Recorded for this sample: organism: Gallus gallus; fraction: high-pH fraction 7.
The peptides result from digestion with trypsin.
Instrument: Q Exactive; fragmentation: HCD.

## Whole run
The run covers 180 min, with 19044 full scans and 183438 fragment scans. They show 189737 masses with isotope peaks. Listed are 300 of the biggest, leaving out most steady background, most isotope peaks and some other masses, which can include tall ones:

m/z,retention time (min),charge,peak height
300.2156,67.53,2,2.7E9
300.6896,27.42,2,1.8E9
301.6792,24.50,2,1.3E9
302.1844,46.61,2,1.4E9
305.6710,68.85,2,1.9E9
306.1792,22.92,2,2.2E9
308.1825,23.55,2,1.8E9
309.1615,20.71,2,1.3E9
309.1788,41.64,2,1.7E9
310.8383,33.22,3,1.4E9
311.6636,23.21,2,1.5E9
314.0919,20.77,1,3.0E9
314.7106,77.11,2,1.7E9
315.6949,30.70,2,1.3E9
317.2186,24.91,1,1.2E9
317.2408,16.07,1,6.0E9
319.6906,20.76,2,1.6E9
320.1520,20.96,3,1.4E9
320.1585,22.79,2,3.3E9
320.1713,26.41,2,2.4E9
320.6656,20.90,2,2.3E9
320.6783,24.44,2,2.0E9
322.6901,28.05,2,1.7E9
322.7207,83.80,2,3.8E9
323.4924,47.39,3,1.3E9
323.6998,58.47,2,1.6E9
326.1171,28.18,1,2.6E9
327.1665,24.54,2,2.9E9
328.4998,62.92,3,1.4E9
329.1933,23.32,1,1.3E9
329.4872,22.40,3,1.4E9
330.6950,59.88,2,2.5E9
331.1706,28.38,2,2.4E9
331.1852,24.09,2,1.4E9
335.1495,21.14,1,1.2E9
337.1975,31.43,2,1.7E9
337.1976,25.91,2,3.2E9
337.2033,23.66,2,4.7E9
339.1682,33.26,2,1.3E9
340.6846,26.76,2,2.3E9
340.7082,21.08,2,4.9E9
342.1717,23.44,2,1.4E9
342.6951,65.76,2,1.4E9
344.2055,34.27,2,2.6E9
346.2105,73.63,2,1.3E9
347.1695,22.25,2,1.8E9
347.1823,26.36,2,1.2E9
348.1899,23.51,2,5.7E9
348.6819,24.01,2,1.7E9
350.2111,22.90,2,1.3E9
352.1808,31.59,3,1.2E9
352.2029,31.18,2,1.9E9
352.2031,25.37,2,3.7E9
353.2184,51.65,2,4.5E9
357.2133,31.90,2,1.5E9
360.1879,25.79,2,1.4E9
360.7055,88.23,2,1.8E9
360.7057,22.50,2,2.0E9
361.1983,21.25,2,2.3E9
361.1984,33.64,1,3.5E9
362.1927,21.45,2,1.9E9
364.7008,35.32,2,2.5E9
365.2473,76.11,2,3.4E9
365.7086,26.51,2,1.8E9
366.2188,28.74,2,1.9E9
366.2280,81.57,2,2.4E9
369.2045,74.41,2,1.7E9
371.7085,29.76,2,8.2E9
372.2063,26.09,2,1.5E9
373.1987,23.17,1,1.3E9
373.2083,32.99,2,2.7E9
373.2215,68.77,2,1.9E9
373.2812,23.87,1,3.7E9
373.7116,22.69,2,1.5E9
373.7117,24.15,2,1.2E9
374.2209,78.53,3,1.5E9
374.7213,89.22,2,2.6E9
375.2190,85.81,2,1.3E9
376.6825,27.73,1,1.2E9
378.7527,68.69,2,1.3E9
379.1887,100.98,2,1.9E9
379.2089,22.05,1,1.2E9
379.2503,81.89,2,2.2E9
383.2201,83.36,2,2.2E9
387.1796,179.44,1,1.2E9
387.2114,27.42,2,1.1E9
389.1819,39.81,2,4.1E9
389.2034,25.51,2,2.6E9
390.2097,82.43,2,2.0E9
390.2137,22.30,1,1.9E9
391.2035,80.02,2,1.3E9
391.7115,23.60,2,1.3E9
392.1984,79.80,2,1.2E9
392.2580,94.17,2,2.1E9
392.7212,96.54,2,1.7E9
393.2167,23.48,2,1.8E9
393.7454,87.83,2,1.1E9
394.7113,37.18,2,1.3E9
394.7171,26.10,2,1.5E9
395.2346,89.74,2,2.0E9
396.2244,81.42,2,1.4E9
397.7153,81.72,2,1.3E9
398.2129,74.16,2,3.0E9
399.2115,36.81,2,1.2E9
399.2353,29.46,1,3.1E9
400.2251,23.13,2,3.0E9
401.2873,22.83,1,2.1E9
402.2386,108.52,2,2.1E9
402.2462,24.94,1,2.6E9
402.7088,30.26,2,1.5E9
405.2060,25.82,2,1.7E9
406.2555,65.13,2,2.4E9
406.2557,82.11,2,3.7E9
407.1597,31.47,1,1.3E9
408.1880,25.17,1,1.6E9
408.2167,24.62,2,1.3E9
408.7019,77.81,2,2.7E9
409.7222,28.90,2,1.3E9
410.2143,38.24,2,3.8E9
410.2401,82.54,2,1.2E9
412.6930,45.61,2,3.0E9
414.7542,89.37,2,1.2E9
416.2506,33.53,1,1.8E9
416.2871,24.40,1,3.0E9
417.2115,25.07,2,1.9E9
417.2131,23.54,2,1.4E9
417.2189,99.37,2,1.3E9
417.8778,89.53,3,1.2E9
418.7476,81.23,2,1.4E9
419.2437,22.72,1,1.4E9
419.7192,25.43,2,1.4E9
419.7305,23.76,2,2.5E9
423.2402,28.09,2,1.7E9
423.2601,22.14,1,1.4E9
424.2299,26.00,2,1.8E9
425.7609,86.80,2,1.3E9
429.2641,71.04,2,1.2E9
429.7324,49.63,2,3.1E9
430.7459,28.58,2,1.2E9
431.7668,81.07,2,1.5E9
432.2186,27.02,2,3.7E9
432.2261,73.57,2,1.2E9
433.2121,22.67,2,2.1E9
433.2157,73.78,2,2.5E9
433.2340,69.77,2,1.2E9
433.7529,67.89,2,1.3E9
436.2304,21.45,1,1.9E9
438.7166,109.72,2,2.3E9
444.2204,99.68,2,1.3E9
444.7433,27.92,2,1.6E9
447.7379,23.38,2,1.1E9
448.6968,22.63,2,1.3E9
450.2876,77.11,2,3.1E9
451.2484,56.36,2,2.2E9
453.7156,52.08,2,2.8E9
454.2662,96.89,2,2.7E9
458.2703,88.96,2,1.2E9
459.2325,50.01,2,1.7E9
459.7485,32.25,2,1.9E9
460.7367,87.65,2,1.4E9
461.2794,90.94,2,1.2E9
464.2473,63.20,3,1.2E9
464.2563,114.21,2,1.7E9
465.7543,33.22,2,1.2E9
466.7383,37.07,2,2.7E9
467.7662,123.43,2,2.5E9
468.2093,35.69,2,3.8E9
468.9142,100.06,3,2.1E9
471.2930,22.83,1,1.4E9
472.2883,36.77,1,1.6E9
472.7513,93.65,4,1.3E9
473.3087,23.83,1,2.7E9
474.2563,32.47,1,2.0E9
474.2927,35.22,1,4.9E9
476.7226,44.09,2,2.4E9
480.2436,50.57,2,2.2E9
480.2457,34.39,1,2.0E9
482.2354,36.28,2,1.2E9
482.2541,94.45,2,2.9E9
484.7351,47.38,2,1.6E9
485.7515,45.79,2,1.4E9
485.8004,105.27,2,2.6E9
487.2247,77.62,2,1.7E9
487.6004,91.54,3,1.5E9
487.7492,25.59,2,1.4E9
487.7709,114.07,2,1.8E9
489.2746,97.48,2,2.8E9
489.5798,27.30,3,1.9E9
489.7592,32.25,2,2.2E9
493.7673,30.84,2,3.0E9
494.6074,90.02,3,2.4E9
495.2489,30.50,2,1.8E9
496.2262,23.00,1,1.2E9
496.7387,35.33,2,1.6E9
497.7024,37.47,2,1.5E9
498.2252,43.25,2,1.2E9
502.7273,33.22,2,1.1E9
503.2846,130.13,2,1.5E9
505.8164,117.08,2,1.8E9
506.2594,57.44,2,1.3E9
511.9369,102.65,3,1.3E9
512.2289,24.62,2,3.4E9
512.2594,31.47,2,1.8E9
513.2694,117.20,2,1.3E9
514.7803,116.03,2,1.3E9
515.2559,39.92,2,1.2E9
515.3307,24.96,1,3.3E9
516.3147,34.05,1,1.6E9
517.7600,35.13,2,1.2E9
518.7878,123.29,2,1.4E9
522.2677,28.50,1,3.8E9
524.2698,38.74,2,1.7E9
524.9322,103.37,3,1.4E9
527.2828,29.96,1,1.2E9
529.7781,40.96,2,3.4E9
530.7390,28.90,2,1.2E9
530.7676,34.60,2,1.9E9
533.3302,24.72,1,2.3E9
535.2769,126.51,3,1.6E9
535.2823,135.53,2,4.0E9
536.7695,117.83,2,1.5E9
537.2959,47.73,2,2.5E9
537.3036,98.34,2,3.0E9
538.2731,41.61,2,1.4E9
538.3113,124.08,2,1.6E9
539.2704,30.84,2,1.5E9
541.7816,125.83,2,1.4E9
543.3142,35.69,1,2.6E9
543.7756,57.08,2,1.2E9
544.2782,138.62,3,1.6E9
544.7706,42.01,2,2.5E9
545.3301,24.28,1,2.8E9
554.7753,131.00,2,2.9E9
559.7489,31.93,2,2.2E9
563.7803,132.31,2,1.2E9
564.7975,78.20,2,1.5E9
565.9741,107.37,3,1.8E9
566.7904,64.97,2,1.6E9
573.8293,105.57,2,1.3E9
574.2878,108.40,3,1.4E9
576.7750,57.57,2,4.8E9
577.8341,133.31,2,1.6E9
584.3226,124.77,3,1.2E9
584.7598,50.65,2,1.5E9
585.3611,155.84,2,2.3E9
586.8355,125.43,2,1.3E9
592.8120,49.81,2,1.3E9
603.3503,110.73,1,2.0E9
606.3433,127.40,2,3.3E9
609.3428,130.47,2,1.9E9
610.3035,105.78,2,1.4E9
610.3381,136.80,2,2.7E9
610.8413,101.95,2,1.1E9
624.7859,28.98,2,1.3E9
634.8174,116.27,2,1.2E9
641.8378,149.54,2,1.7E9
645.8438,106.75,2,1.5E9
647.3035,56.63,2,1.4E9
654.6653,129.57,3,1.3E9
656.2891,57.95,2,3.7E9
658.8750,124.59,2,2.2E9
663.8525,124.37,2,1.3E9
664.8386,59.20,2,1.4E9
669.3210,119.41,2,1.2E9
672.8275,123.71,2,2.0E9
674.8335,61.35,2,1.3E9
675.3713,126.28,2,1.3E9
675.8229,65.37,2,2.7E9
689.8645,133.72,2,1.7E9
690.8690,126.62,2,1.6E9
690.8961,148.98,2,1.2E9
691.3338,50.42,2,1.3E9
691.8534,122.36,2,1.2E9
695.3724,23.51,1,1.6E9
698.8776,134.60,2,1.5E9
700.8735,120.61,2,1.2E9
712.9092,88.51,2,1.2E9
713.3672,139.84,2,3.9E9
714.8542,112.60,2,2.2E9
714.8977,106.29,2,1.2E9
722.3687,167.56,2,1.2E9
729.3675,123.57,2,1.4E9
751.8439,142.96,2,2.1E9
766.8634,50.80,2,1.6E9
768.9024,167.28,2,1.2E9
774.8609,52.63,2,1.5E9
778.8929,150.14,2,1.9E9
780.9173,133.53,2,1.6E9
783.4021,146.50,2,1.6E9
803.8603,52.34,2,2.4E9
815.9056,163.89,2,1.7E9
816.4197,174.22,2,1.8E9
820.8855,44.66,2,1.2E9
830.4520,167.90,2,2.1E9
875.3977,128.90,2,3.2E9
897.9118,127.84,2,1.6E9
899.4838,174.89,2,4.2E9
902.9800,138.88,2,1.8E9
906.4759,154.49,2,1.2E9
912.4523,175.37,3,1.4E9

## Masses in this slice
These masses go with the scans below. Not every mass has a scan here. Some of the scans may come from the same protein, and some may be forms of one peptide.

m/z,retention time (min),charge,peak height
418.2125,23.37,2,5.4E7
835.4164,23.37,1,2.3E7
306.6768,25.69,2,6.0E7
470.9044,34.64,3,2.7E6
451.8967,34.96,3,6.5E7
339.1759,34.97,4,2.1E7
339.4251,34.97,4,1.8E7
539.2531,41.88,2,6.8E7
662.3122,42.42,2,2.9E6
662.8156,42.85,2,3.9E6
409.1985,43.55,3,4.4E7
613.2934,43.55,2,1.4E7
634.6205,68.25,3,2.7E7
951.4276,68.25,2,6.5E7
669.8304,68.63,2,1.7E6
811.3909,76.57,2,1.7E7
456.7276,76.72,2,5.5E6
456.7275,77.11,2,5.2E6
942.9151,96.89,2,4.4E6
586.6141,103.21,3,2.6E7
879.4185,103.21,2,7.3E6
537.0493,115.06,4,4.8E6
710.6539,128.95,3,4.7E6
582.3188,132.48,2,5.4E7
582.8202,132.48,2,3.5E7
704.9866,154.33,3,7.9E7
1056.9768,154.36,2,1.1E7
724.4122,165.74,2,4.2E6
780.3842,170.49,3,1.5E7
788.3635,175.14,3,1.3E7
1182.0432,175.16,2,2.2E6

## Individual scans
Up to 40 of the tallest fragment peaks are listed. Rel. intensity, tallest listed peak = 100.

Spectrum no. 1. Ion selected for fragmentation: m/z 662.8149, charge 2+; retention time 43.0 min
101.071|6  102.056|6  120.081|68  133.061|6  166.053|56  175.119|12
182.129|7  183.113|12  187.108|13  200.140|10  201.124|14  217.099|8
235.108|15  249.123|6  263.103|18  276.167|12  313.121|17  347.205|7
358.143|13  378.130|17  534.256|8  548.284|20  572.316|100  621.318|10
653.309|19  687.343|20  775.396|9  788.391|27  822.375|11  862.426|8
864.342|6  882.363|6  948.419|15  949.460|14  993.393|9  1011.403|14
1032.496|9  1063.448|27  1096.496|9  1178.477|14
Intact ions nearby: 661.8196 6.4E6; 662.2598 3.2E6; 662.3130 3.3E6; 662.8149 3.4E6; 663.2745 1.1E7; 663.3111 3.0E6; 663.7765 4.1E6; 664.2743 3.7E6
Putative peptide: QVM[Oxidation]SSLQEETR as its M+1 isotope
Est. probability: 0.99
From: Structural maintenance of chromosomes protein (SMC4, Q8AWB9)
Fragment annotation:
175.119 → y1
276.167 → y2
534.256 → y4
775.396 → y6
862.426 → y7
949.460 → y8
1096.496 → y9
1032.496 → y9-CH4SO
358.143 → b3-NH3
101.071 → a1
200.140 → a2
653.309 → precursor-H2O++
102.056 → imm(E)

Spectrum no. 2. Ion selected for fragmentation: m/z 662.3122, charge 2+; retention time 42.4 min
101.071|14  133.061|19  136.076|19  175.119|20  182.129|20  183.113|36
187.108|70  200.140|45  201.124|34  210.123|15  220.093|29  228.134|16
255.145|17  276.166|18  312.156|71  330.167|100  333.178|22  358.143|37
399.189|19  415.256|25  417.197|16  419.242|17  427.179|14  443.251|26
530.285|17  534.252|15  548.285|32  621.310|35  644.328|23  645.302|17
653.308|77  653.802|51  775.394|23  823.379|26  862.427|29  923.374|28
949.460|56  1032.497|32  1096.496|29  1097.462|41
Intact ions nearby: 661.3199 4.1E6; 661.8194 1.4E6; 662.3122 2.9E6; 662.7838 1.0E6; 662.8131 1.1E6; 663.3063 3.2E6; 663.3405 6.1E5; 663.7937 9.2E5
Putative peptide: QVM[Oxidation]SSLQEETR
Est. probability: 0.99
From: Structural maintenance of chromosomes protein (SMC4, Q8AWB9)
Fragment annotation:
175.119 → y1
276.166 → y2
534.252 → y4
775.394 → y6
862.427 → y7
949.460 → y8
1096.496 → y9
228.134 → b2
1032.497 → y9-CH4SO
210.123 → b2-H2O
358.143 → b3-NH3
101.071 → a1
200.140 → a2
653.308 → precursor-H2O++
653.802 → precursor-NH3++

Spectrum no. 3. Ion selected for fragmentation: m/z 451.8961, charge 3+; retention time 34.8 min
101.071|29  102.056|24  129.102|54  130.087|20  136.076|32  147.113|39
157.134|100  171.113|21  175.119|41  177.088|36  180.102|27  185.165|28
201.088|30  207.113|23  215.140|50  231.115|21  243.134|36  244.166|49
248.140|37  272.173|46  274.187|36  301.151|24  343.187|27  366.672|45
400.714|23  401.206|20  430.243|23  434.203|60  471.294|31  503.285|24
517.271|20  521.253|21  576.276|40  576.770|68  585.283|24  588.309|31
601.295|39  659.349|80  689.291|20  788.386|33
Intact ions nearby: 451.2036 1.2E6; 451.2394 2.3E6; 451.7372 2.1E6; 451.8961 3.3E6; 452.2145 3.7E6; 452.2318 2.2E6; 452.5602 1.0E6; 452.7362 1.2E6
Putative peptide: AIQDDEHELRK
Est. probability: 0.90
From: Structural maintenance of chromosomes protein (SMC4, Q8AWB9)
Fragment annotation:
147.113 → y1
521.253 → y8++
585.283 → y9++
129.102 → y1-H2O
130.087 → y1-NH3
576.276 → y9-H2O++
576.770 → y9-NH3++
157.134 → a2
101.071 → imm(Q)
102.056 → imm(E)

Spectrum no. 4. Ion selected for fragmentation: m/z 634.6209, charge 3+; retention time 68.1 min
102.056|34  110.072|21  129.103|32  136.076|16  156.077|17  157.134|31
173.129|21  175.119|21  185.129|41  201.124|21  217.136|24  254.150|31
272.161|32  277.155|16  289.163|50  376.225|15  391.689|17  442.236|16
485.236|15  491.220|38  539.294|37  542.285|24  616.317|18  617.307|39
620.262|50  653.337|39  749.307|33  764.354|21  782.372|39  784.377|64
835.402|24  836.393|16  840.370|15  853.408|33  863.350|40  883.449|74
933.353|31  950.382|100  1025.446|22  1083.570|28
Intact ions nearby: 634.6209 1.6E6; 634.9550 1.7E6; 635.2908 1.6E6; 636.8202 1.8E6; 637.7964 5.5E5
Putative peptide: QLGEGPAEAVSNEESDNR
Est. probability: 0.99
From: Structural maintenance of chromosomes protein (SMC4, Q8AWB9)
Fragment annotation:
175.119 → y1
289.163 → y2
491.220 → y4
620.262 → y5
749.307 → y6
863.350 → y7
950.382 → y8
485.236 → b5
782.372 → b8
853.408 → b9
933.353 → y8-NH3
764.354 → b8-H2O
835.402 → b9-H2O
102.056 → imm(E)

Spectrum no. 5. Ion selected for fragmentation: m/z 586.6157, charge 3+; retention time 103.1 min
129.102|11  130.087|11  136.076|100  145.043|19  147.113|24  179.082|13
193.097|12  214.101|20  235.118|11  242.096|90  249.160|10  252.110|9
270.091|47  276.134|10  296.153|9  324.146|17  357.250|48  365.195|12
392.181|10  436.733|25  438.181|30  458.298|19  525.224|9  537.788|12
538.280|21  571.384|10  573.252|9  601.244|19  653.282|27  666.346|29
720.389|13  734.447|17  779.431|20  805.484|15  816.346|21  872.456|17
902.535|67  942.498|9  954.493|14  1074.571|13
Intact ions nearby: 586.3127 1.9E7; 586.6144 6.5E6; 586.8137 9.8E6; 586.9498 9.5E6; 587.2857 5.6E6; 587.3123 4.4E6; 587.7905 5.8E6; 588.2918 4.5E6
Putative peptide: NHIC[Carbamidomethyl]QYYIYDLQK
Est. probability: 0.99
From: Structural maintenance of chromosomes protein (SMC4, Q8AWB9)
Fragment annotation:
147.113 → y1
666.346 → y5
779.431 → y6
942.498 → y7
252.110 → b2
365.195 → b3
525.224 → b4
653.282 → b5
816.346 → b6
129.102 → y1-H2O
130.087 → y1-NH3
392.181 → int(IYD)
136.076 → imm(Y)

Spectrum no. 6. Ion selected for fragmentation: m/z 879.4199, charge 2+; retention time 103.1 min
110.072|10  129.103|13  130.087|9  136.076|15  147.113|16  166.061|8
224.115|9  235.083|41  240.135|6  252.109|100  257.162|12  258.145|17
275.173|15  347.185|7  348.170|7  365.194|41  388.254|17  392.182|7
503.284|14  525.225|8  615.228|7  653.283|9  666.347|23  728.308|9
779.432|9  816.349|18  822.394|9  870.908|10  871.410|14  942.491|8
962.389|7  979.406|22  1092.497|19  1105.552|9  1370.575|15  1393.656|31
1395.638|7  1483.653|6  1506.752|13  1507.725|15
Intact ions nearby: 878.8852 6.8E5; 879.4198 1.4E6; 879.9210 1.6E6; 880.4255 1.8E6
The same neutral mass as scan 5, in a different charge state and at about the same time. The peaks in common include scan 5's b3, b4, b5, b6, y1, y5, y6 and y7.
Putative peptide: NHIC[Carbamidomethyl]QYYIYDLQK
Est. probability: 0.99
From: Structural maintenance of chromosomes protein (SMC4, Q8AWB9)
Fragment annotation:
147.113 → y1
275.173 → y2
388.254 → y3
503.284 → y4
666.347 → y5
779.432 → y6
942.491 → y7
1105.552 → y8
1393.656 → y10
1506.752 → y11
822.394 → y12++
252.109 → b2
365.194 → b3
525.225 → b4
653.283 → b5
816.349 → b6
979.406 → b7
1092.497 → b8
1370.575 → b10
1483.653 → b11
129.103 → y1-H2O
130.087 → y1-NH3
257.162 → y2-H2O
258.145 → y2-NH3
235.083 → b2-NH3
347.185 → b3-H2O
348.170 → b3-NH3
962.389 → b7-NH3
224.115 → a2
870.908 → precursor-NH3++
392.182 → int(IYD)
615.228 → int(C[Carbamidomethyl]QYY)
110.072 → imm(H)
136.076 → imm(Y)
871.410 → precursor-NH3++ isotope

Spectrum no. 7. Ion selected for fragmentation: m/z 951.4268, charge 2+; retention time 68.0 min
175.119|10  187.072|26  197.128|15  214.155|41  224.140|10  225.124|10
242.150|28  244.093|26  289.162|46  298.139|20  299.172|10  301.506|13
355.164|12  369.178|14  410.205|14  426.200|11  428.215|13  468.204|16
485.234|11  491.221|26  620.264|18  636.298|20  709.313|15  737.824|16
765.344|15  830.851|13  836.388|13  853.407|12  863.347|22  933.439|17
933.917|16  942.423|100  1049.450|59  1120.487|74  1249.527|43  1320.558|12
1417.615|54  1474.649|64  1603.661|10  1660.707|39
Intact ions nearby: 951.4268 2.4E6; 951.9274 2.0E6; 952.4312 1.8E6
Same neutral mass as scan 4, in a different charge state and at about the same time. The peaks in common include that scan's b5, b9, y1, y2, y4, y5 and y7.
Putative peptide: QLGEGPAEAVSNEESDNR
Est. probability: 0.99
From: Structural maintenance of chromosomes protein (SMC4, Q8AWB9)
Fragment annotation:
175.119 → y1
289.162 → y2
491.221 → y4
620.264 → y5
863.347 → y7
1049.450 → y9
1120.487 → y10
1249.527 → y11
1320.558 → y12
1417.615 → y13
709.313 → y13++
1474.649 → y14
737.824 → y14++
1660.707 → y16
830.851 → y16++
242.150 → b2
299.172 → b3
428.215 → b4
485.234 → b5
853.407 → b9
224.140 → b2-H2O
225.124 → b2-NH3
410.205 → b4-H2O
636.298 → b7-NH3
765.344 → b8-NH3
214.155 → a2
942.423 → precursor-H2O++
187.072 → int(GE)
244.093 → int(NE)
298.139 → int(PAE)
355.164 → int(EGPA)
369.178 → int(PAEA)

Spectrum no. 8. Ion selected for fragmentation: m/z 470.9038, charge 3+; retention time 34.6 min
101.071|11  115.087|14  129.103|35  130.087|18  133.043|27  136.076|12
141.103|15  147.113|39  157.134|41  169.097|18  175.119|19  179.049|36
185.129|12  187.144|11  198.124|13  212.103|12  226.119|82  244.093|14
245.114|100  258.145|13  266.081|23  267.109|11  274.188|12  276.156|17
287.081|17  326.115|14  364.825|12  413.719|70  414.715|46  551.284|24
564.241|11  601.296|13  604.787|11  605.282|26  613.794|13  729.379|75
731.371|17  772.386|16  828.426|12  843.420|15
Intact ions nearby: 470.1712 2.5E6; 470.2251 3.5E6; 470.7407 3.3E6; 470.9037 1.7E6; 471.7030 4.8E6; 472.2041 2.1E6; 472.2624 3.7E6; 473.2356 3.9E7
Putative peptide: none found

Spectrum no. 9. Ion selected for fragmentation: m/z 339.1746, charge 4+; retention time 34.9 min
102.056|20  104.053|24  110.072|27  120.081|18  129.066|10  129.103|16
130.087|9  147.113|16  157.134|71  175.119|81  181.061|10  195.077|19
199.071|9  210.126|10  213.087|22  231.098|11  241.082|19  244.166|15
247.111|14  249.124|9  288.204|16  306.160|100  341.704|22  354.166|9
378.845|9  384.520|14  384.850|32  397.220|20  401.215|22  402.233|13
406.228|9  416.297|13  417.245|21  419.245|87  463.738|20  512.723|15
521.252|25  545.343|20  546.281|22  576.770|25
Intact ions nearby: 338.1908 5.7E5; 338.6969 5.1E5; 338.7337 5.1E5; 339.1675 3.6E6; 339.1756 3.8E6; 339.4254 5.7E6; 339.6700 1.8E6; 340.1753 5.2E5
Putative peptide: AIQDDEHELRK
Est. probability: 0.99
From: Structural maintenance of chromosomes protein (SMC4, Q8AWB9)
Fragment annotation:
147.113 → y1
416.297 → y3
545.343 → y4
341.704 → y5++
406.228 → y6++
463.738 → y7++
521.252 → y8++
129.103 → y1-H2O
130.087 → y1-NH3
397.220 → y6-H2O++
576.770 → y9-NH3++
157.134 → a2
102.056 → imm(E)
110.072 → imm(H)

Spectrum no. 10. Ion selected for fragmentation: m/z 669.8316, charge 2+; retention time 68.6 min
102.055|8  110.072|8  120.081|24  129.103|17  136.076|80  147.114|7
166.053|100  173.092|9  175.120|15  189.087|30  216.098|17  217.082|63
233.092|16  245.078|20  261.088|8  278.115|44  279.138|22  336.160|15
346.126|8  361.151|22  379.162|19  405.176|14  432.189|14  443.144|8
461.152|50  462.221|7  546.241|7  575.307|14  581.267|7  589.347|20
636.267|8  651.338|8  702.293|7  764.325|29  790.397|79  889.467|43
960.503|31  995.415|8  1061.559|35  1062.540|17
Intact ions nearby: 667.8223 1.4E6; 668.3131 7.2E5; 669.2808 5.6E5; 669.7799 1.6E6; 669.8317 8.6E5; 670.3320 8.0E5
Putative peptide: YNTAVSQLDEAK
Est. probability: 0.99
From: Structural maintenance of chromosomes protein (SMC4, Q8AWB9)
Fragment annotation:
147.114 → y1
462.221 → y4
575.307 → y5
790.397 → y7
889.467 → y8
960.503 → y9
1061.559 → y10
278.115 → b2
379.162 → b3
129.103 → y1-H2O
261.088 → b2-NH3
361.151 → b3-H2O
432.189 → b4-H2O
173.092 → int(TA)
216.098 → int(NT)
217.082 → int(DE-CO)
245.078 → int(DE)
102.055 → imm(E)
136.076 → imm(Y)

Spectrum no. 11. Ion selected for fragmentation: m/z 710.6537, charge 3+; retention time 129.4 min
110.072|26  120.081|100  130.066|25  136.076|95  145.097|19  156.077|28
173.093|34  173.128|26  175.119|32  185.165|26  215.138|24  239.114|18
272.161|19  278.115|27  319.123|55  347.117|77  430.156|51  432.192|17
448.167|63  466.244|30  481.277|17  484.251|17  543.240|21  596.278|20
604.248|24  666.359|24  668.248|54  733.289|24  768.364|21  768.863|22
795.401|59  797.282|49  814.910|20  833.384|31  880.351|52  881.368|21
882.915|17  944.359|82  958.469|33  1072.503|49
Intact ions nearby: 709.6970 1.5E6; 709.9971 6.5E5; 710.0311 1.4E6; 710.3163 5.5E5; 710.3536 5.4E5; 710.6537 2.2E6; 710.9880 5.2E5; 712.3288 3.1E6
Putative peptide: THNISLEYNIFEGM[Oxidation]EC[Carbamidomethyl]R as its M+1 isotope
Est. probability: 0.99
From: Dihydropyrimidinase-related protein 2 (DPYSL2, Q90635)
Fragment annotation:
175.119 → y1
668.248 → y5
797.282 → y6
944.359 → y7
239.114 → b2
466.244 → b4
666.359 → b6
795.401 → b7
958.469 → b8
1072.503 → b9
833.384 → b14++
604.248 → y5-CH4SO
733.289 → y6-CH4SO
278.115 → int(YN)
110.072 → imm(H)
120.081 → imm(F)
136.076 → imm(Y)

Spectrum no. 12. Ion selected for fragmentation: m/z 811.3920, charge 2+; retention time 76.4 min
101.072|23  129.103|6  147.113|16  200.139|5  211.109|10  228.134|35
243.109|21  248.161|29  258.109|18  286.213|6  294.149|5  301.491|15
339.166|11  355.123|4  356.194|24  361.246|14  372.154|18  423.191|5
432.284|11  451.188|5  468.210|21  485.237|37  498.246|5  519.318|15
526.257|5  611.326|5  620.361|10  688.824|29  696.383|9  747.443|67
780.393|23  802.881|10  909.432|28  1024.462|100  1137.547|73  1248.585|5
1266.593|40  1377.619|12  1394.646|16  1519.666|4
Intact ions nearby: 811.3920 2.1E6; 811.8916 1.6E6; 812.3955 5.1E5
Putative peptide: INQEIDEC[Carbamidomethyl]TSAITK
Est. probability: 0.99
From: Structural maintenance of chromosomes protein (SMC4, Q8AWB9)
Fragment annotation:
147.113 → y1
248.161 → y2
361.246 → y3
432.284 → y4
519.318 → y5
620.361 → y6
780.393 → y7
909.432 → y8
1024.462 → y9
1137.547 → y10
1266.593 → y11
1394.646 → y12
228.134 → b2
356.194 → b3
485.237 → b4
129.103 → y1-H2O
1248.585 → y11-H2O
1377.619 → y12-NH3
688.824 → y12-H2O++
211.109 → b2-NH3
339.166 → b3-NH3
468.210 → b4-NH3
200.139 → a2
802.881 → precursor-NH3++
243.109 → int(NQ)
258.109 → int(QE)
372.154 → int(NQE)
101.072 → imm(Q)

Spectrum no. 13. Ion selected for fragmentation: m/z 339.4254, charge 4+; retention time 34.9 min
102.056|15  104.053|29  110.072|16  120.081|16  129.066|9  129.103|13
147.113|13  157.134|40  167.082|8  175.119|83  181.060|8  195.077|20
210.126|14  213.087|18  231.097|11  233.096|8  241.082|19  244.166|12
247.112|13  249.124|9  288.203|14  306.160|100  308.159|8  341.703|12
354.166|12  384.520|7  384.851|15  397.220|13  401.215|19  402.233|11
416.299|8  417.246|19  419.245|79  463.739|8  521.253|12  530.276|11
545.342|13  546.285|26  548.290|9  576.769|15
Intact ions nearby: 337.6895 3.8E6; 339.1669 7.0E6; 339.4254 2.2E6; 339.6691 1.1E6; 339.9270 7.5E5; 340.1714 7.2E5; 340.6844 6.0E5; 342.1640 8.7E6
Putative peptide: AIQDDEHELRK as its M+1 isotope
Est. probability: 0.99
From: Structural maintenance of chromosomes protein (SMC4, Q8AWB9)
Fragment annotation:
147.113 → y1
416.299 → y3
545.342 → y4
341.703 → y5++
463.739 → y7++
521.253 → y8++
129.103 → y1-H2O
397.220 → y6-H2O++
576.769 → y9-NH3++
157.134 → a2
102.056 → imm(E)
110.072 → imm(H)

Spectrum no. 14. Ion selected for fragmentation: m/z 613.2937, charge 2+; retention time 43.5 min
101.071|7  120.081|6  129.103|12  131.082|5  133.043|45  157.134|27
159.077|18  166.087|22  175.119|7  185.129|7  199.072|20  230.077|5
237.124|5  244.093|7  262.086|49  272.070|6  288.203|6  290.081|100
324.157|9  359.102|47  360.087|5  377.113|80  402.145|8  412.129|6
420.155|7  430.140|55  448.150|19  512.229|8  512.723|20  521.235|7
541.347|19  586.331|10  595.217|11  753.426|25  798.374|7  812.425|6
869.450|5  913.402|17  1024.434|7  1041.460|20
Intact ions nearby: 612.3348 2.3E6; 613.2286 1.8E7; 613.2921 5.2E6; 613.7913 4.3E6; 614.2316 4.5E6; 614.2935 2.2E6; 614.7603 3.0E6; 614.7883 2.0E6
Putative peptide: AIQDDEHELR
Est. probability: 0.99
From: Structural maintenance of chromosomes protein (SMC4, Q8AWB9)
Fragment annotation:
175.119 → y1
288.203 → y2
798.374 → y6
913.402 → y7
1041.460 → y8
521.235 → y8++
185.129 → b2
1024.434 → y8-NH3
512.229 → y8-H2O++
512.723 → y8-NH3++
157.134 → a2
101.071 → imm(Q)

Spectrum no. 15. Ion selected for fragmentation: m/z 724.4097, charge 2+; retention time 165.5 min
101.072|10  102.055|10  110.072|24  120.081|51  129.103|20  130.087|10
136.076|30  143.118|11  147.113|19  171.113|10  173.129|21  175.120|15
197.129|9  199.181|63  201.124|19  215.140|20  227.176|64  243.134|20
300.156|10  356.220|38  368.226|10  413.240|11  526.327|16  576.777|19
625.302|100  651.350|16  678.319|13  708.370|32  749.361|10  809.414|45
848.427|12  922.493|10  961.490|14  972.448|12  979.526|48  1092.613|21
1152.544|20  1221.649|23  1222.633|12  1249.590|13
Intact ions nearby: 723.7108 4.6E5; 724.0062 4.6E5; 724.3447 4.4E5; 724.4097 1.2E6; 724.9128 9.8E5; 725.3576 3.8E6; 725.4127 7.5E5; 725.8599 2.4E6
Putative peptide: ILELGITGPEGHVL
Est. probability: 0.98
From: Dihydropyrimidinase-related protein 2 (DPYSL2, Q90635) (or a close relative)
Fragment annotation:
368.226 → y3
651.350 → y6
708.370 → y7
809.414 → y8
922.493 → y9
979.526 → y10
1092.613 → y11
1221.649 → y12
227.176 → b2
356.220 → b3
526.327 → b5
199.181 → a2
143.118 → int(LG-CO)
171.113 → int(LG)
197.129 → int(IT-H2O)
215.140 → int(IT)
243.134 → int(LE)
300.156 → int(ELG)
413.240 → int(LELG)
102.055 → imm(E)
110.072 → imm(H)

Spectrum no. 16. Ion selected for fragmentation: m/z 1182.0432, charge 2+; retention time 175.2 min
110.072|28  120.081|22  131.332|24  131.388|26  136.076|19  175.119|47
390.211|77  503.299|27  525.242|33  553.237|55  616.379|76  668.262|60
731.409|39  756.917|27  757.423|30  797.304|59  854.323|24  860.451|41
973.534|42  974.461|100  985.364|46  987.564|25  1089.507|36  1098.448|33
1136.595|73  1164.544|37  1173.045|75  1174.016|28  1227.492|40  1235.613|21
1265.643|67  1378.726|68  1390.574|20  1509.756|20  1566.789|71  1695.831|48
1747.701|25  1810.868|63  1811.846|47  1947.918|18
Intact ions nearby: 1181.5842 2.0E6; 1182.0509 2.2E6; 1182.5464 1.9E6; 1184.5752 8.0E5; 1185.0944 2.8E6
Putative peptide: GQTEHDEGMLEYLEDLIGSAR
Est. probability: 0.99
From: Structural maintenance of chromosomes protein (SMC4, Q8AWB9)
Fragment annotation:
175.119 → y1
390.211 → y4
503.299 → y5
616.379 → y6
731.409 → y7
860.451 → y8
973.534 → y9
1136.595 → y10
1265.643 → y11
1378.726 → y12
1509.756 → y13
1566.789 → y14
1695.831 → y15
1810.868 → y16
1947.918 → y17
974.461 → y17++
1089.507 → y19++
553.237 → b5
668.262 → b6
797.304 → b7
854.323 → b8
985.364 → b9
1098.448 → b10
1227.492 → b11
1390.574 → b12
1747.701 → b15
525.242 → a5
1173.045 → precursor-H2O++
110.072 → imm(H)
136.076 → imm(Y)

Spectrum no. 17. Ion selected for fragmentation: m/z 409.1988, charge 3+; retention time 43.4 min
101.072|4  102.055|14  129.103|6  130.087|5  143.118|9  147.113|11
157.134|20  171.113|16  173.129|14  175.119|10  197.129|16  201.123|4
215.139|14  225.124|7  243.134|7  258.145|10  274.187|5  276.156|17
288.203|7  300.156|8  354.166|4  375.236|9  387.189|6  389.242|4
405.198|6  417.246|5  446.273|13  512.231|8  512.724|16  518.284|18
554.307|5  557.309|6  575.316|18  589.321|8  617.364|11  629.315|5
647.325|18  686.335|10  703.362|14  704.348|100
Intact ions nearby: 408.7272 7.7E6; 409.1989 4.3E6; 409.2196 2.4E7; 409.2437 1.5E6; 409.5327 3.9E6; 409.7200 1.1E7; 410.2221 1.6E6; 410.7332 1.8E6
Putative peptide: AIQDDEHELR
Est. probability: 0.90
From: Structural maintenance of chromosomes protein (SMC4, Q8AWB9)
Fragment annotation:
175.119 → y1
288.203 → y2
417.246 → y3
554.307 → y4
512.231 → y8-H2O++
512.724 → y8-NH3++
157.134 → a2
101.072 → imm(Q)
102.055 → imm(E)

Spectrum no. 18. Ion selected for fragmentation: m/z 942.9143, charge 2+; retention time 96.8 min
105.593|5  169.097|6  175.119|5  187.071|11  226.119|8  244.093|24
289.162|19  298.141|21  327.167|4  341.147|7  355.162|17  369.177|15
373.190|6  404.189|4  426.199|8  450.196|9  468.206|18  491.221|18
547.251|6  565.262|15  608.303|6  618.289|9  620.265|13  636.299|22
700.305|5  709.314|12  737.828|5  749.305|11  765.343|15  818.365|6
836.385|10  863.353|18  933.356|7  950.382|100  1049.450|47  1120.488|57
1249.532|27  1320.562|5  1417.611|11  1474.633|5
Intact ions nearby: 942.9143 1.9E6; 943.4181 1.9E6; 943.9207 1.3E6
Relative to scan 7, the neutral mass is about 17.02 Da lighter. Shared peaks include that scan's y9, y10, y11, y12, y13, y13++, y14 and y14++. Moved by the same mass: that scan's b5 to 468.206, b9 to 836.385.
Putative peptide: [Gln->pyro-Glu]-QLGEGPAEAVSNEESDNR
Est. probability: 0.99
From: Structural maintenance of chromosomes protein (SMC4, Q8AWB9)
Fragment annotation:
175.119 → y1
289.162 → y2
404.189 → y3
491.221 → y4
620.265 → y5
749.305 → y6
863.353 → y7
950.382 → y8
1049.450 → y9
1120.488 → y10
1249.532 → y11
1320.562 → y12
1417.611 → y13
709.314 → y13++
1474.633 → y14
737.828 → y14++
468.206 → b5
565.262 → b6
636.299 → b7
765.343 → b8
836.385 → b9
933.356 → y8-NH3
700.305 → y13-H2O++
450.196 → b5-H2O
547.251 → b6-H2O
618.289 → b7-H2O
818.365 → b9-H2O
608.303 → a7
169.097 → int(PA)
187.071 → int(GE)
226.119 → int(GPA)
244.093 → int(NE)
298.141 → int(PAE)
341.147 → int(GEGP)
355.162 → int(EGPA)
369.177 → int(PAEA)

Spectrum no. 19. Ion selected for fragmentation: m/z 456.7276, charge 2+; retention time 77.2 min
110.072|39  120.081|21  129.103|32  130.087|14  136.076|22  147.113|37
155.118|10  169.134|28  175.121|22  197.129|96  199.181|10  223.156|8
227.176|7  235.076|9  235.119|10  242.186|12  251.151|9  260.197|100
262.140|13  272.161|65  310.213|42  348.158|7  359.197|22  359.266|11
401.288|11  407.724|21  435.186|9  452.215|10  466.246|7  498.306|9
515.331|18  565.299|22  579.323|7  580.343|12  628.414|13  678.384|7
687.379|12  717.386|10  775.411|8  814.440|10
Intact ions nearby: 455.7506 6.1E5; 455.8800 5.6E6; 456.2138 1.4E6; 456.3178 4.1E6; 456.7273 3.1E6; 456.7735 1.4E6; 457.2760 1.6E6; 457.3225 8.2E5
Putative peptide: M[Oxidation]SIIW[Trp->Kynurenin]DK
Est. probability: 0.90
From: Dihydropyrimidinase-related protein 2 (DPYSL2, Q90635) (or a close relative)
Fragment annotation:
147.113 → y1
262.140 → y2
452.215 → y3
565.299 → y4
678.384 → y5
235.076 → b2
348.158 → b3
129.103 → y1-H2O
130.087 → y1-NH3
435.186 → y3-NH3

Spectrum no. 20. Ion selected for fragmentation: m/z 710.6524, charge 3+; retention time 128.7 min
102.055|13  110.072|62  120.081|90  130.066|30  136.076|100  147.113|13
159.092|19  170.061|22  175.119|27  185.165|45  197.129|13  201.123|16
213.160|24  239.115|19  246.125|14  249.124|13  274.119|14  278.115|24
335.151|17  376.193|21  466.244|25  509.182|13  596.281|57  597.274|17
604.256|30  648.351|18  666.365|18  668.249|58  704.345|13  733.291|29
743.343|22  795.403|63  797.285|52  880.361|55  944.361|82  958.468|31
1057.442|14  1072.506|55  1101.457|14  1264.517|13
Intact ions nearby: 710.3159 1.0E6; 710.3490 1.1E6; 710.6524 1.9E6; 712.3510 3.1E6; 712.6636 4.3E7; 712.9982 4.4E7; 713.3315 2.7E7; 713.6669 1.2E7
Putative peptide: THNISLEYNIFEGM[Oxidation]EC[Carbamidomethyl]R as its M+1 isotope
Est. probability: 0.99
From: Dihydropyrimidinase-related protein 2 (DPYSL2, Q90635)
Fragment annotation:
175.119 → y1
335.151 → y2
668.249 → y5
797.285 → y6
944.361 → y7
1057.442 → y8
239.115 → b2
466.244 → b4
666.365 → b6
795.403 → b7
958.468 → b8
1072.506 → b9
604.256 → y5-CH4SO
733.291 → y6-CH4SO
880.361 → y7-CH4SO
648.351 → b6-H2O
201.123 → int(IS)
278.115 → int(YN)
102.055 → imm(E)
110.072 → imm(H)
120.081 → imm(F)
136.076 → imm(Y)

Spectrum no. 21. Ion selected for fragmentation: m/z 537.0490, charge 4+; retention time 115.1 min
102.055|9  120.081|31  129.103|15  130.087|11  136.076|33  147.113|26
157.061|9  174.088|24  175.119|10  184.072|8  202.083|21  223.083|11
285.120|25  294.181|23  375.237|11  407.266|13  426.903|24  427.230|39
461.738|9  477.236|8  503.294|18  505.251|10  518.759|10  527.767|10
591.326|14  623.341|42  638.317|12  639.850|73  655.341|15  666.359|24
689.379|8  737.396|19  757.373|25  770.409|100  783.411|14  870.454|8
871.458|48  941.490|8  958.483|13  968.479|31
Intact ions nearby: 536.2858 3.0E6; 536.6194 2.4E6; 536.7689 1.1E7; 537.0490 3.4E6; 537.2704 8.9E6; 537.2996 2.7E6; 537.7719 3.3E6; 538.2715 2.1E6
Putative peptide: QIGENLIVPGGVK[Carbamidomethyl]TIEAHGR
Est. probability: 0.35
From: Dihydropyrimidinase-related protein 2 (DPYSL2, Q90635), if the peptide is right
Fragment annotation:
175.119 → y1
783.411 → y7
591.326 → y11++
639.850 → y12++
426.903 → y12+++
689.379 → y13++
655.341 → b6
638.317 → b6-NH3
102.055 → imm(E)

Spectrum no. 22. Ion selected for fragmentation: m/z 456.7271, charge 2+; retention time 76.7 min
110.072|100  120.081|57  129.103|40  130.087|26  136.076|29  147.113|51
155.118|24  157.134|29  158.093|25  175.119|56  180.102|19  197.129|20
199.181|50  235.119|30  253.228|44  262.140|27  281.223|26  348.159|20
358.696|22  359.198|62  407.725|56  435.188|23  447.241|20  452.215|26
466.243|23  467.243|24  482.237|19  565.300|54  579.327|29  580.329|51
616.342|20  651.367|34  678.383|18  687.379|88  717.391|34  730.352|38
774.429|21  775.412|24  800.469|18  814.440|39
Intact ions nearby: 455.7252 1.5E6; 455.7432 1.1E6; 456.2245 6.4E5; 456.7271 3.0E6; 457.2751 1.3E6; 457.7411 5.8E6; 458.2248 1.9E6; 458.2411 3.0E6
Same precursor as scan 19. The peaks in common include scan 19's b3, y1, y2, y3, y4 and y5.
Putative peptide: M[Oxidation]SIIW[Trp->Kynurenin]DK
Est. probability: 0.90
From: Dihydropyrimidinase-related protein 2 (DPYSL2, Q90635) (or a close relative)
Fragment annotation:
147.113 → y1
262.140 → y2
452.215 → y3
565.300 → y4
678.383 → y5
348.159 → b3
129.103 → y1-H2O
130.087 → y1-NH3
435.188 → y3-NH3

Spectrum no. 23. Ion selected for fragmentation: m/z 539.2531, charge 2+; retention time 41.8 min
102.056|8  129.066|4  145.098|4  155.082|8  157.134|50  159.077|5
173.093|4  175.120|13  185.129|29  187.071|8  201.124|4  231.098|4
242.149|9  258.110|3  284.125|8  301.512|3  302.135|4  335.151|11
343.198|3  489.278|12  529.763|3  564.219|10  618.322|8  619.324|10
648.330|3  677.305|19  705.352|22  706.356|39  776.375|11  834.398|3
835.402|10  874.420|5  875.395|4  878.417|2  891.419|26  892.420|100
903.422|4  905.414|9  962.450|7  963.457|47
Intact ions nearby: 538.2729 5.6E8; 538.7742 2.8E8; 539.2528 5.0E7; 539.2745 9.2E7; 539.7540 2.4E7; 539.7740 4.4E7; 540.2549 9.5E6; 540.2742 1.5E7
Putative peptide: ATEVLNDC[Carbamidomethyl]R
Est. probability: 0.99
From: Structural maintenance of chromosomes protein (SMC4, Q8AWB9)
Fragment annotation:
175.120 → y1
335.151 → y2
564.219 → y4
677.305 → y5
776.375 → y6
905.414 → y7
173.093 → b2
302.135 → b3
155.082 → b2-H2O
284.125 → b3-H2O
145.098 → a2
102.056 → imm(E)
Further peaks fit a co-eluting peptide: LAGESESNLR/2 at m/z 538.27, with b2 185.129, b3 242.149, y4 489.278, y5 618.322, y6 705.352, y7 834.398, y8 891.419, y9 962.450

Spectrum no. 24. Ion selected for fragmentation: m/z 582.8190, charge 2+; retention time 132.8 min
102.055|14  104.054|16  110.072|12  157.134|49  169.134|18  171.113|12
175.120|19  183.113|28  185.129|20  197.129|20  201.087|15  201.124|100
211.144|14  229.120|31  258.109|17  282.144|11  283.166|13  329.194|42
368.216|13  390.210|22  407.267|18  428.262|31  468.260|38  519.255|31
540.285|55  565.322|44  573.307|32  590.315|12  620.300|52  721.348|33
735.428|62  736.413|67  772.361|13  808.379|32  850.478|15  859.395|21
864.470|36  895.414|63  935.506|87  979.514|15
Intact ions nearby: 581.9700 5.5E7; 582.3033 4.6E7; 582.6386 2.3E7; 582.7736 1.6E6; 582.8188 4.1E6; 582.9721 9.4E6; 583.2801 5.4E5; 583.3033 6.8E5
Putative peptide: AIEFLSLENK as its M+1 isotope
Est. probability: 0.40
Runners-up: ALEERVHPGR as its M+1 isotope (confidence 0.25)
The fragments do not clearly separate these candidates.
From: Structural maintenance of chromosomes protein (SMC4, Q8AWB9), if the peptide is right
Fragment annotation, assuming the first:
590.315 → y5
850.478 → y7
979.514 → y8
185.129 → b2
157.134 → a2
573.307 → precursor-H2O++
102.055 → imm(E)

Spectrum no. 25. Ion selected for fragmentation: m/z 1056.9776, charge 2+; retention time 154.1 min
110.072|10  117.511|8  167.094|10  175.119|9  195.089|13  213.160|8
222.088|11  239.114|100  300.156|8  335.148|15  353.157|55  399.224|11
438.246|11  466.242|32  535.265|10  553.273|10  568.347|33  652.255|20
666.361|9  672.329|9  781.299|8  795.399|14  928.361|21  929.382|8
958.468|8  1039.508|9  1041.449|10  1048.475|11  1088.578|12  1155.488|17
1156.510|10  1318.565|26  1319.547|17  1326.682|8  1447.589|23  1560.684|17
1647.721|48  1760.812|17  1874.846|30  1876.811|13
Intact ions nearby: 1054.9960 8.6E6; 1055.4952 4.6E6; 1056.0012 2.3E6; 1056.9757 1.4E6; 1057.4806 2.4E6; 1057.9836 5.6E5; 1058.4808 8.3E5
Putative peptide: THNISLEYNIFEGMEC[Carbamidomethyl]R
Est. probability: 0.99
From: Dihydropyrimidinase-related protein 2 (DPYSL2, Q90635)
Fragment annotation:
175.119 → y1
335.148 → y2
652.255 → y5
781.299 → y6
928.361 → y7
1041.449 → y8
1155.488 → y9
1318.565 → y10
1447.589 → y11
1560.684 → y12
1647.721 → y13
1760.812 → y14
1874.846 → y15
239.114 → b2
353.157 → b3
466.242 → b4
553.273 → b5
666.361 → b6
795.399 → b7
958.468 → b8
535.265 → b5-H2O
438.246 → a4
1048.475 → precursor-NH3++
110.072 → imm(H)

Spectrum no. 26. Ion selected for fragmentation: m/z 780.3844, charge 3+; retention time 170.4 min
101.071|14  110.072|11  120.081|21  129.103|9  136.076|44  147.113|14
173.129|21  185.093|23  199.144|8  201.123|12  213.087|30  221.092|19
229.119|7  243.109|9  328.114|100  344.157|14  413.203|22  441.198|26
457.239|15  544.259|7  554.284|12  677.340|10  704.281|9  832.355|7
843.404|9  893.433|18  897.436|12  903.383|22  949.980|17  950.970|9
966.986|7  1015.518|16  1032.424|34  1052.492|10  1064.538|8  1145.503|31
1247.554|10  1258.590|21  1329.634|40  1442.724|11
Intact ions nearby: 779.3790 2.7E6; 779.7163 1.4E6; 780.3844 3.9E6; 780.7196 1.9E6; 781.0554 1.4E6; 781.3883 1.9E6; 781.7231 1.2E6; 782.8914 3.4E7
Putative peptide: DPDIITNQIALLEAQC[Carbamidomethyl]HEMK
Est. probability: 0.99
From: Structural maintenance of chromosomes protein (SMC4, Q8AWB9)
Fragment annotation:
147.113 → y1
544.259 → y4
704.281 → y5
832.355 → y6
903.383 → y7
1032.424 → y8
1145.503 → y9
1258.590 → y10
1329.634 → y11
1442.724 → y12
893.433 → y15++
949.980 → y16++
213.087 → b2
328.114 → b3
441.198 → b4
554.284 → b5
897.436 → b8
966.986 → b17++
129.103 → y1-H2O
1064.538 → b10-NH3
185.093 → a2
413.203 → a4
201.123 → int(DI-CO)
229.119 → int(DI)
243.109 → int(NQ)
344.157 → int(TNQ)
457.239 → int(ITNQ)
101.071 → imm(Q)
110.072 → imm(H)

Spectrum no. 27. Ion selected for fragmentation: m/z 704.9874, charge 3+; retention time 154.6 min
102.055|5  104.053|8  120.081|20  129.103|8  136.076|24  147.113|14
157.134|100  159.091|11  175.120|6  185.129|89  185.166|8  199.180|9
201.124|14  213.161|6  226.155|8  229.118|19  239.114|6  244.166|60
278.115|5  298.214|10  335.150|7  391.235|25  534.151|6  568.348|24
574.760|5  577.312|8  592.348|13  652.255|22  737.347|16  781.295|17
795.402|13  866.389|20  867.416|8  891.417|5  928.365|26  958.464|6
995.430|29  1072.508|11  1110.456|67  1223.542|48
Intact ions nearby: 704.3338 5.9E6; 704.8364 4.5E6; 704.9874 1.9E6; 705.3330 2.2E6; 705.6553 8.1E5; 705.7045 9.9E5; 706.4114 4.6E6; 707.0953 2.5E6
The same neutral mass as scan 25, in a different charge state. Shared peaks include that scan's b2, b7, b8, y1, y2, y5, y6 and y7.
Putative peptide: THNISLEYNIFEGMEC[Carbamidomethyl]R
Est. probability: 0.99
From: Dihydropyrimidinase-related protein 2 (DPYSL2, Q90635)
Fragment annotation:
175.120 → y1
335.150 → y2
652.255 → y5
781.295 → y6
928.365 → y7
239.114 → b2
795.402 → b7
958.464 → b8
1072.508 → b9
102.055 → imm(E)
104.053 → imm(M)
120.081 → imm(F)
136.076 → imm(Y)

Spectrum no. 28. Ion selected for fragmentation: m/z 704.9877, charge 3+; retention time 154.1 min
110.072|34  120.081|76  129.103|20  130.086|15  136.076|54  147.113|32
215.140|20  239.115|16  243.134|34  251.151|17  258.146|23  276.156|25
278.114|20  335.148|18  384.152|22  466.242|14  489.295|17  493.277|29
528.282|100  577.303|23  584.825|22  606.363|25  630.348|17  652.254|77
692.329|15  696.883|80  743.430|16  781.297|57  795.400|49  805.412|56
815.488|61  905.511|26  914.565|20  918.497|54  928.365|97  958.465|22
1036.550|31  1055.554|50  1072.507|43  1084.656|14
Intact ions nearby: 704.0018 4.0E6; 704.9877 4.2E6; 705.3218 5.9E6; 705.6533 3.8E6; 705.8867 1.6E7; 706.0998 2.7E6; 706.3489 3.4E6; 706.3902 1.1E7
Same neutral mass as scan 25, at another charge and at about the same time. The peaks in common include that scan's b2, b4, b7, b8, y2, y5, y6 and y7.
Putative peptide: THNISLEYNIFEGMEC[Carbamidomethyl]R
Est. probability: 0.99
From: Dihydropyrimidinase-related protein 2 (DPYSL2, Q90635)
Fragment annotation:
335.148 → y2
652.254 → y5
781.297 → y6
928.365 → y7
239.115 → b2
466.242 → b4
795.400 → b7
958.465 → b8
1072.507 → b9
110.072 → imm(H)
120.081 → imm(F)
136.076 → imm(Y)

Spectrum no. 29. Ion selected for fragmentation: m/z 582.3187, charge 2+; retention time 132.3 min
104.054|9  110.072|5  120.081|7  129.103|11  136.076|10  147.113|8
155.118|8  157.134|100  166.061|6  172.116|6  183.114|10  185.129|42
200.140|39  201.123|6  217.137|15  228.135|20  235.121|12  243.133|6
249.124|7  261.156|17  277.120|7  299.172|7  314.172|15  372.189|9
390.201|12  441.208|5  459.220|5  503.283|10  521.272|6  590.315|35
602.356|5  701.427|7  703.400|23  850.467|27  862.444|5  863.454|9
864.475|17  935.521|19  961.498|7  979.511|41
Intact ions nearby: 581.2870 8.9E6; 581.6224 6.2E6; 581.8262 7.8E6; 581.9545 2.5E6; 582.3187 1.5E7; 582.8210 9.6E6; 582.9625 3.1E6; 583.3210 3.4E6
Putative peptide: AIEFLSLENK
Est. probability: 0.99
From: Structural maintenance of chromosomes protein (SMC4, Q8AWB9)
Fragment annotation:
147.113 → y1
261.156 → y2
390.201 → y3
503.283 → y4
590.315 → y5
703.400 → y6
850.467 → y7
979.511 → y8
185.129 → b2
314.172 → b3
129.103 → y1-H2O
372.189 → y3-H2O
961.498 → y8-H2O
157.134 → a2
183.114 → int(LS-H2O)
201.123 → int(LS)
243.133 → int(IE)
249.124 → int(EF-CO)
277.120 → int(EF)
120.081 → imm(F)

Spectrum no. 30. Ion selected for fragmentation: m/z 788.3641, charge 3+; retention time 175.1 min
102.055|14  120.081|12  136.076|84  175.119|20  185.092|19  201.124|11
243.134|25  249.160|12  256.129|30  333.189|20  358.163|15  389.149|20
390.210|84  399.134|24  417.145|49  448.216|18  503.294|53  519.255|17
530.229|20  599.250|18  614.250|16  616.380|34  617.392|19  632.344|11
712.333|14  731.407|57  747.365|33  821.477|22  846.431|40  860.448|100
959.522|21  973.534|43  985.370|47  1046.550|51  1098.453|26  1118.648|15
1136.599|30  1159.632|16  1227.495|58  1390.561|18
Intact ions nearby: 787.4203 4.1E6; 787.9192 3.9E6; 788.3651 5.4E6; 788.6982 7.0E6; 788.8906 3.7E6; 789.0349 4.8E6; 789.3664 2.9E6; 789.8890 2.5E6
Same neutral mass as scan 16, in a different charge state and at about the same time. Shared peaks include scan 16's y1, y4, y5, y6, y7, y8, y9 and y10.
Putative peptide: GQTEHDEGMLEYLEDLIGSAR
Est. probability: 0.99
From: Structural maintenance of chromosomes protein (SMC4, Q8AWB9)
Fragment annotation:
175.119 → y1
333.189 → y3
390.210 → y4
503.294 → y5
616.380 → y6
731.407 → y7
860.448 → y8
973.534 → y9
1136.599 → y10
985.370 → b9
1098.453 → b10
1227.495 → b11
614.250 → b11++
1390.561 → b12
243.134 → int(LE)
358.163 → int(LED)
102.055 → imm(E)
136.076 → imm(Y)

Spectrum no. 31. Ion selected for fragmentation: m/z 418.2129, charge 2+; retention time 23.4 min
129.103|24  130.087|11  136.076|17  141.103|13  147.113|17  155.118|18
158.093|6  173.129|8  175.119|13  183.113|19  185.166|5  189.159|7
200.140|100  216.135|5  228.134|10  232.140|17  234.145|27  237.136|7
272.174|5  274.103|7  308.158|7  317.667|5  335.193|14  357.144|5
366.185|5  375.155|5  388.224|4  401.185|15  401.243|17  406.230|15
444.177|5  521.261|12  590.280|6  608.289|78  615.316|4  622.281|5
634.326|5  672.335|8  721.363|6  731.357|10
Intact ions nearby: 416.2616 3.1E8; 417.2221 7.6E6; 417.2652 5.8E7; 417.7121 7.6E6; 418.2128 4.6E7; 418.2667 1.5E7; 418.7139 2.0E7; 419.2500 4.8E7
Putative peptide: NISDATSK
Est. probability: 0.99
From: Structural maintenance of chromosomes protein (SMC4, Q8AWB9)
Fragment annotation:
147.113 → y1
234.145 → y2
335.193 → y3
406.230 → y4
521.261 → y5
608.289 → y6
228.134 → b2
129.103 → y1-H2O
130.087 → y1-NH3
216.135 → y2-H2O
590.280 → y6-H2O
200.140 → a2
274.103 → int(SDA)

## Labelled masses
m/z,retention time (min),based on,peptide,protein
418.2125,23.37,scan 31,NISDATSK,SMC4
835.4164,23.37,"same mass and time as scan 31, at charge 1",NISDATSK,SMC4
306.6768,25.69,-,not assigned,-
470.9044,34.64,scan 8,not assigned,-
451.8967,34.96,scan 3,AIQDDEHELRK,SMC4
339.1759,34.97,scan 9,AIQDDEHELRK,SMC4
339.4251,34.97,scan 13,AIQDDEHELRK as its M+1 isotope,SMC4
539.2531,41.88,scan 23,ATEVLNDC[Carbamidomethyl]R,SMC4
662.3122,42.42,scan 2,QVM[Oxidation]SSLQEETR,SMC4
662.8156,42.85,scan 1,QVM[Oxidation]SSLQEETR as its M+1 isotope,SMC4
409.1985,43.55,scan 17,AIQDDEHELR,SMC4
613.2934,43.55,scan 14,AIQDDEHELR,SMC4
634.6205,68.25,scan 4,QLGEGPAEAVSNEESDNR,SMC4
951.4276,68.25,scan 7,QLGEGPAEAVSNEESDNR,SMC4
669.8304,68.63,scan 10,YNTAVSQLDEAK,SMC4
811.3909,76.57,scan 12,INQEIDEC[Carbamidomethyl]TSAITK,SMC4
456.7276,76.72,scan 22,M[Oxidation]SIIW[Trp->Kynurenin]DK,DPYSL2 (or a close relative)
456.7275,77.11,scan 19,M[Oxidation]SIIW[Trp->Kynurenin]DK,DPYSL2 (or a close relative)
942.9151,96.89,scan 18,[Gln->pyro-Glu]-QLGEGPAEAVSNEESDNR,SMC4
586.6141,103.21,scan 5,NHIC[Carbamidomethyl]QYYIYDLQK,SMC4
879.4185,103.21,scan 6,NHIC[Carbamidomethyl]QYYIYDLQK,SMC4
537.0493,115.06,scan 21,QIGENLIVPGGVK[Carbamidomethyl]TIEAHGR (only a guess),"DPYSL2, if the peptide is right"
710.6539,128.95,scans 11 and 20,THNISLEYNIFEGM[Oxidation]EC[Carbamidomethyl]R as its M+1 isotope,DPYSL2
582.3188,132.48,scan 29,AIEFLSLENK,SMC4
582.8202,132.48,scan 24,AIEFLSLENK as its M+1 isotope (only a guess),"SMC4, if the peptide is right"
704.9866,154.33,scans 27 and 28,THNISLEYNIFEGMEC[Carbamidomethyl]R,DPYSL2
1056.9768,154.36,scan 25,THNISLEYNIFEGMEC[Carbamidomethyl]R,DPYSL2
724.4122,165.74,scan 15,ILELGITGPEGHVL,DPYSL2 (or a close relative)
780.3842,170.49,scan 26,DPDIITNQIALLEAQC[Carbamidomethyl]HEMK,SMC4
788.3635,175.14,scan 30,GQTEHDEGMLEYLEDLIGSAR,SMC4
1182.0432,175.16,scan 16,GQTEHDEGMLEYLEDLIGSAR,SMC4

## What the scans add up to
- Scans 1, 2, 3, 4, 5, 6, 7, 9, 10, 12, 13, 14, 16, 17, 18, 23, 26, 29, 30 and 31: 12 peptides of Structural maintenance of chromosomes protein (SMC4, Q8AWB9). These scans cover residues 10-27, 213-233, 276-285, 291-303, 409-416, 433-443, 484-495, 880-893, 940-948, 970-980 and 1039-1058 of its 1274 residues. Scan 24 may belong here too.
- Scans 11, 15, 19, 20, 22, 25, 27 and 28: 3 peptides of Dihydropyrimidinase-related protein 2 (DPYSL2, Q90635). These scans cover residues 212-225, 362-368 and 424-440 of its 572 residues. 2 of the peptides could also come from a close relative. Scan 21 may belong here too.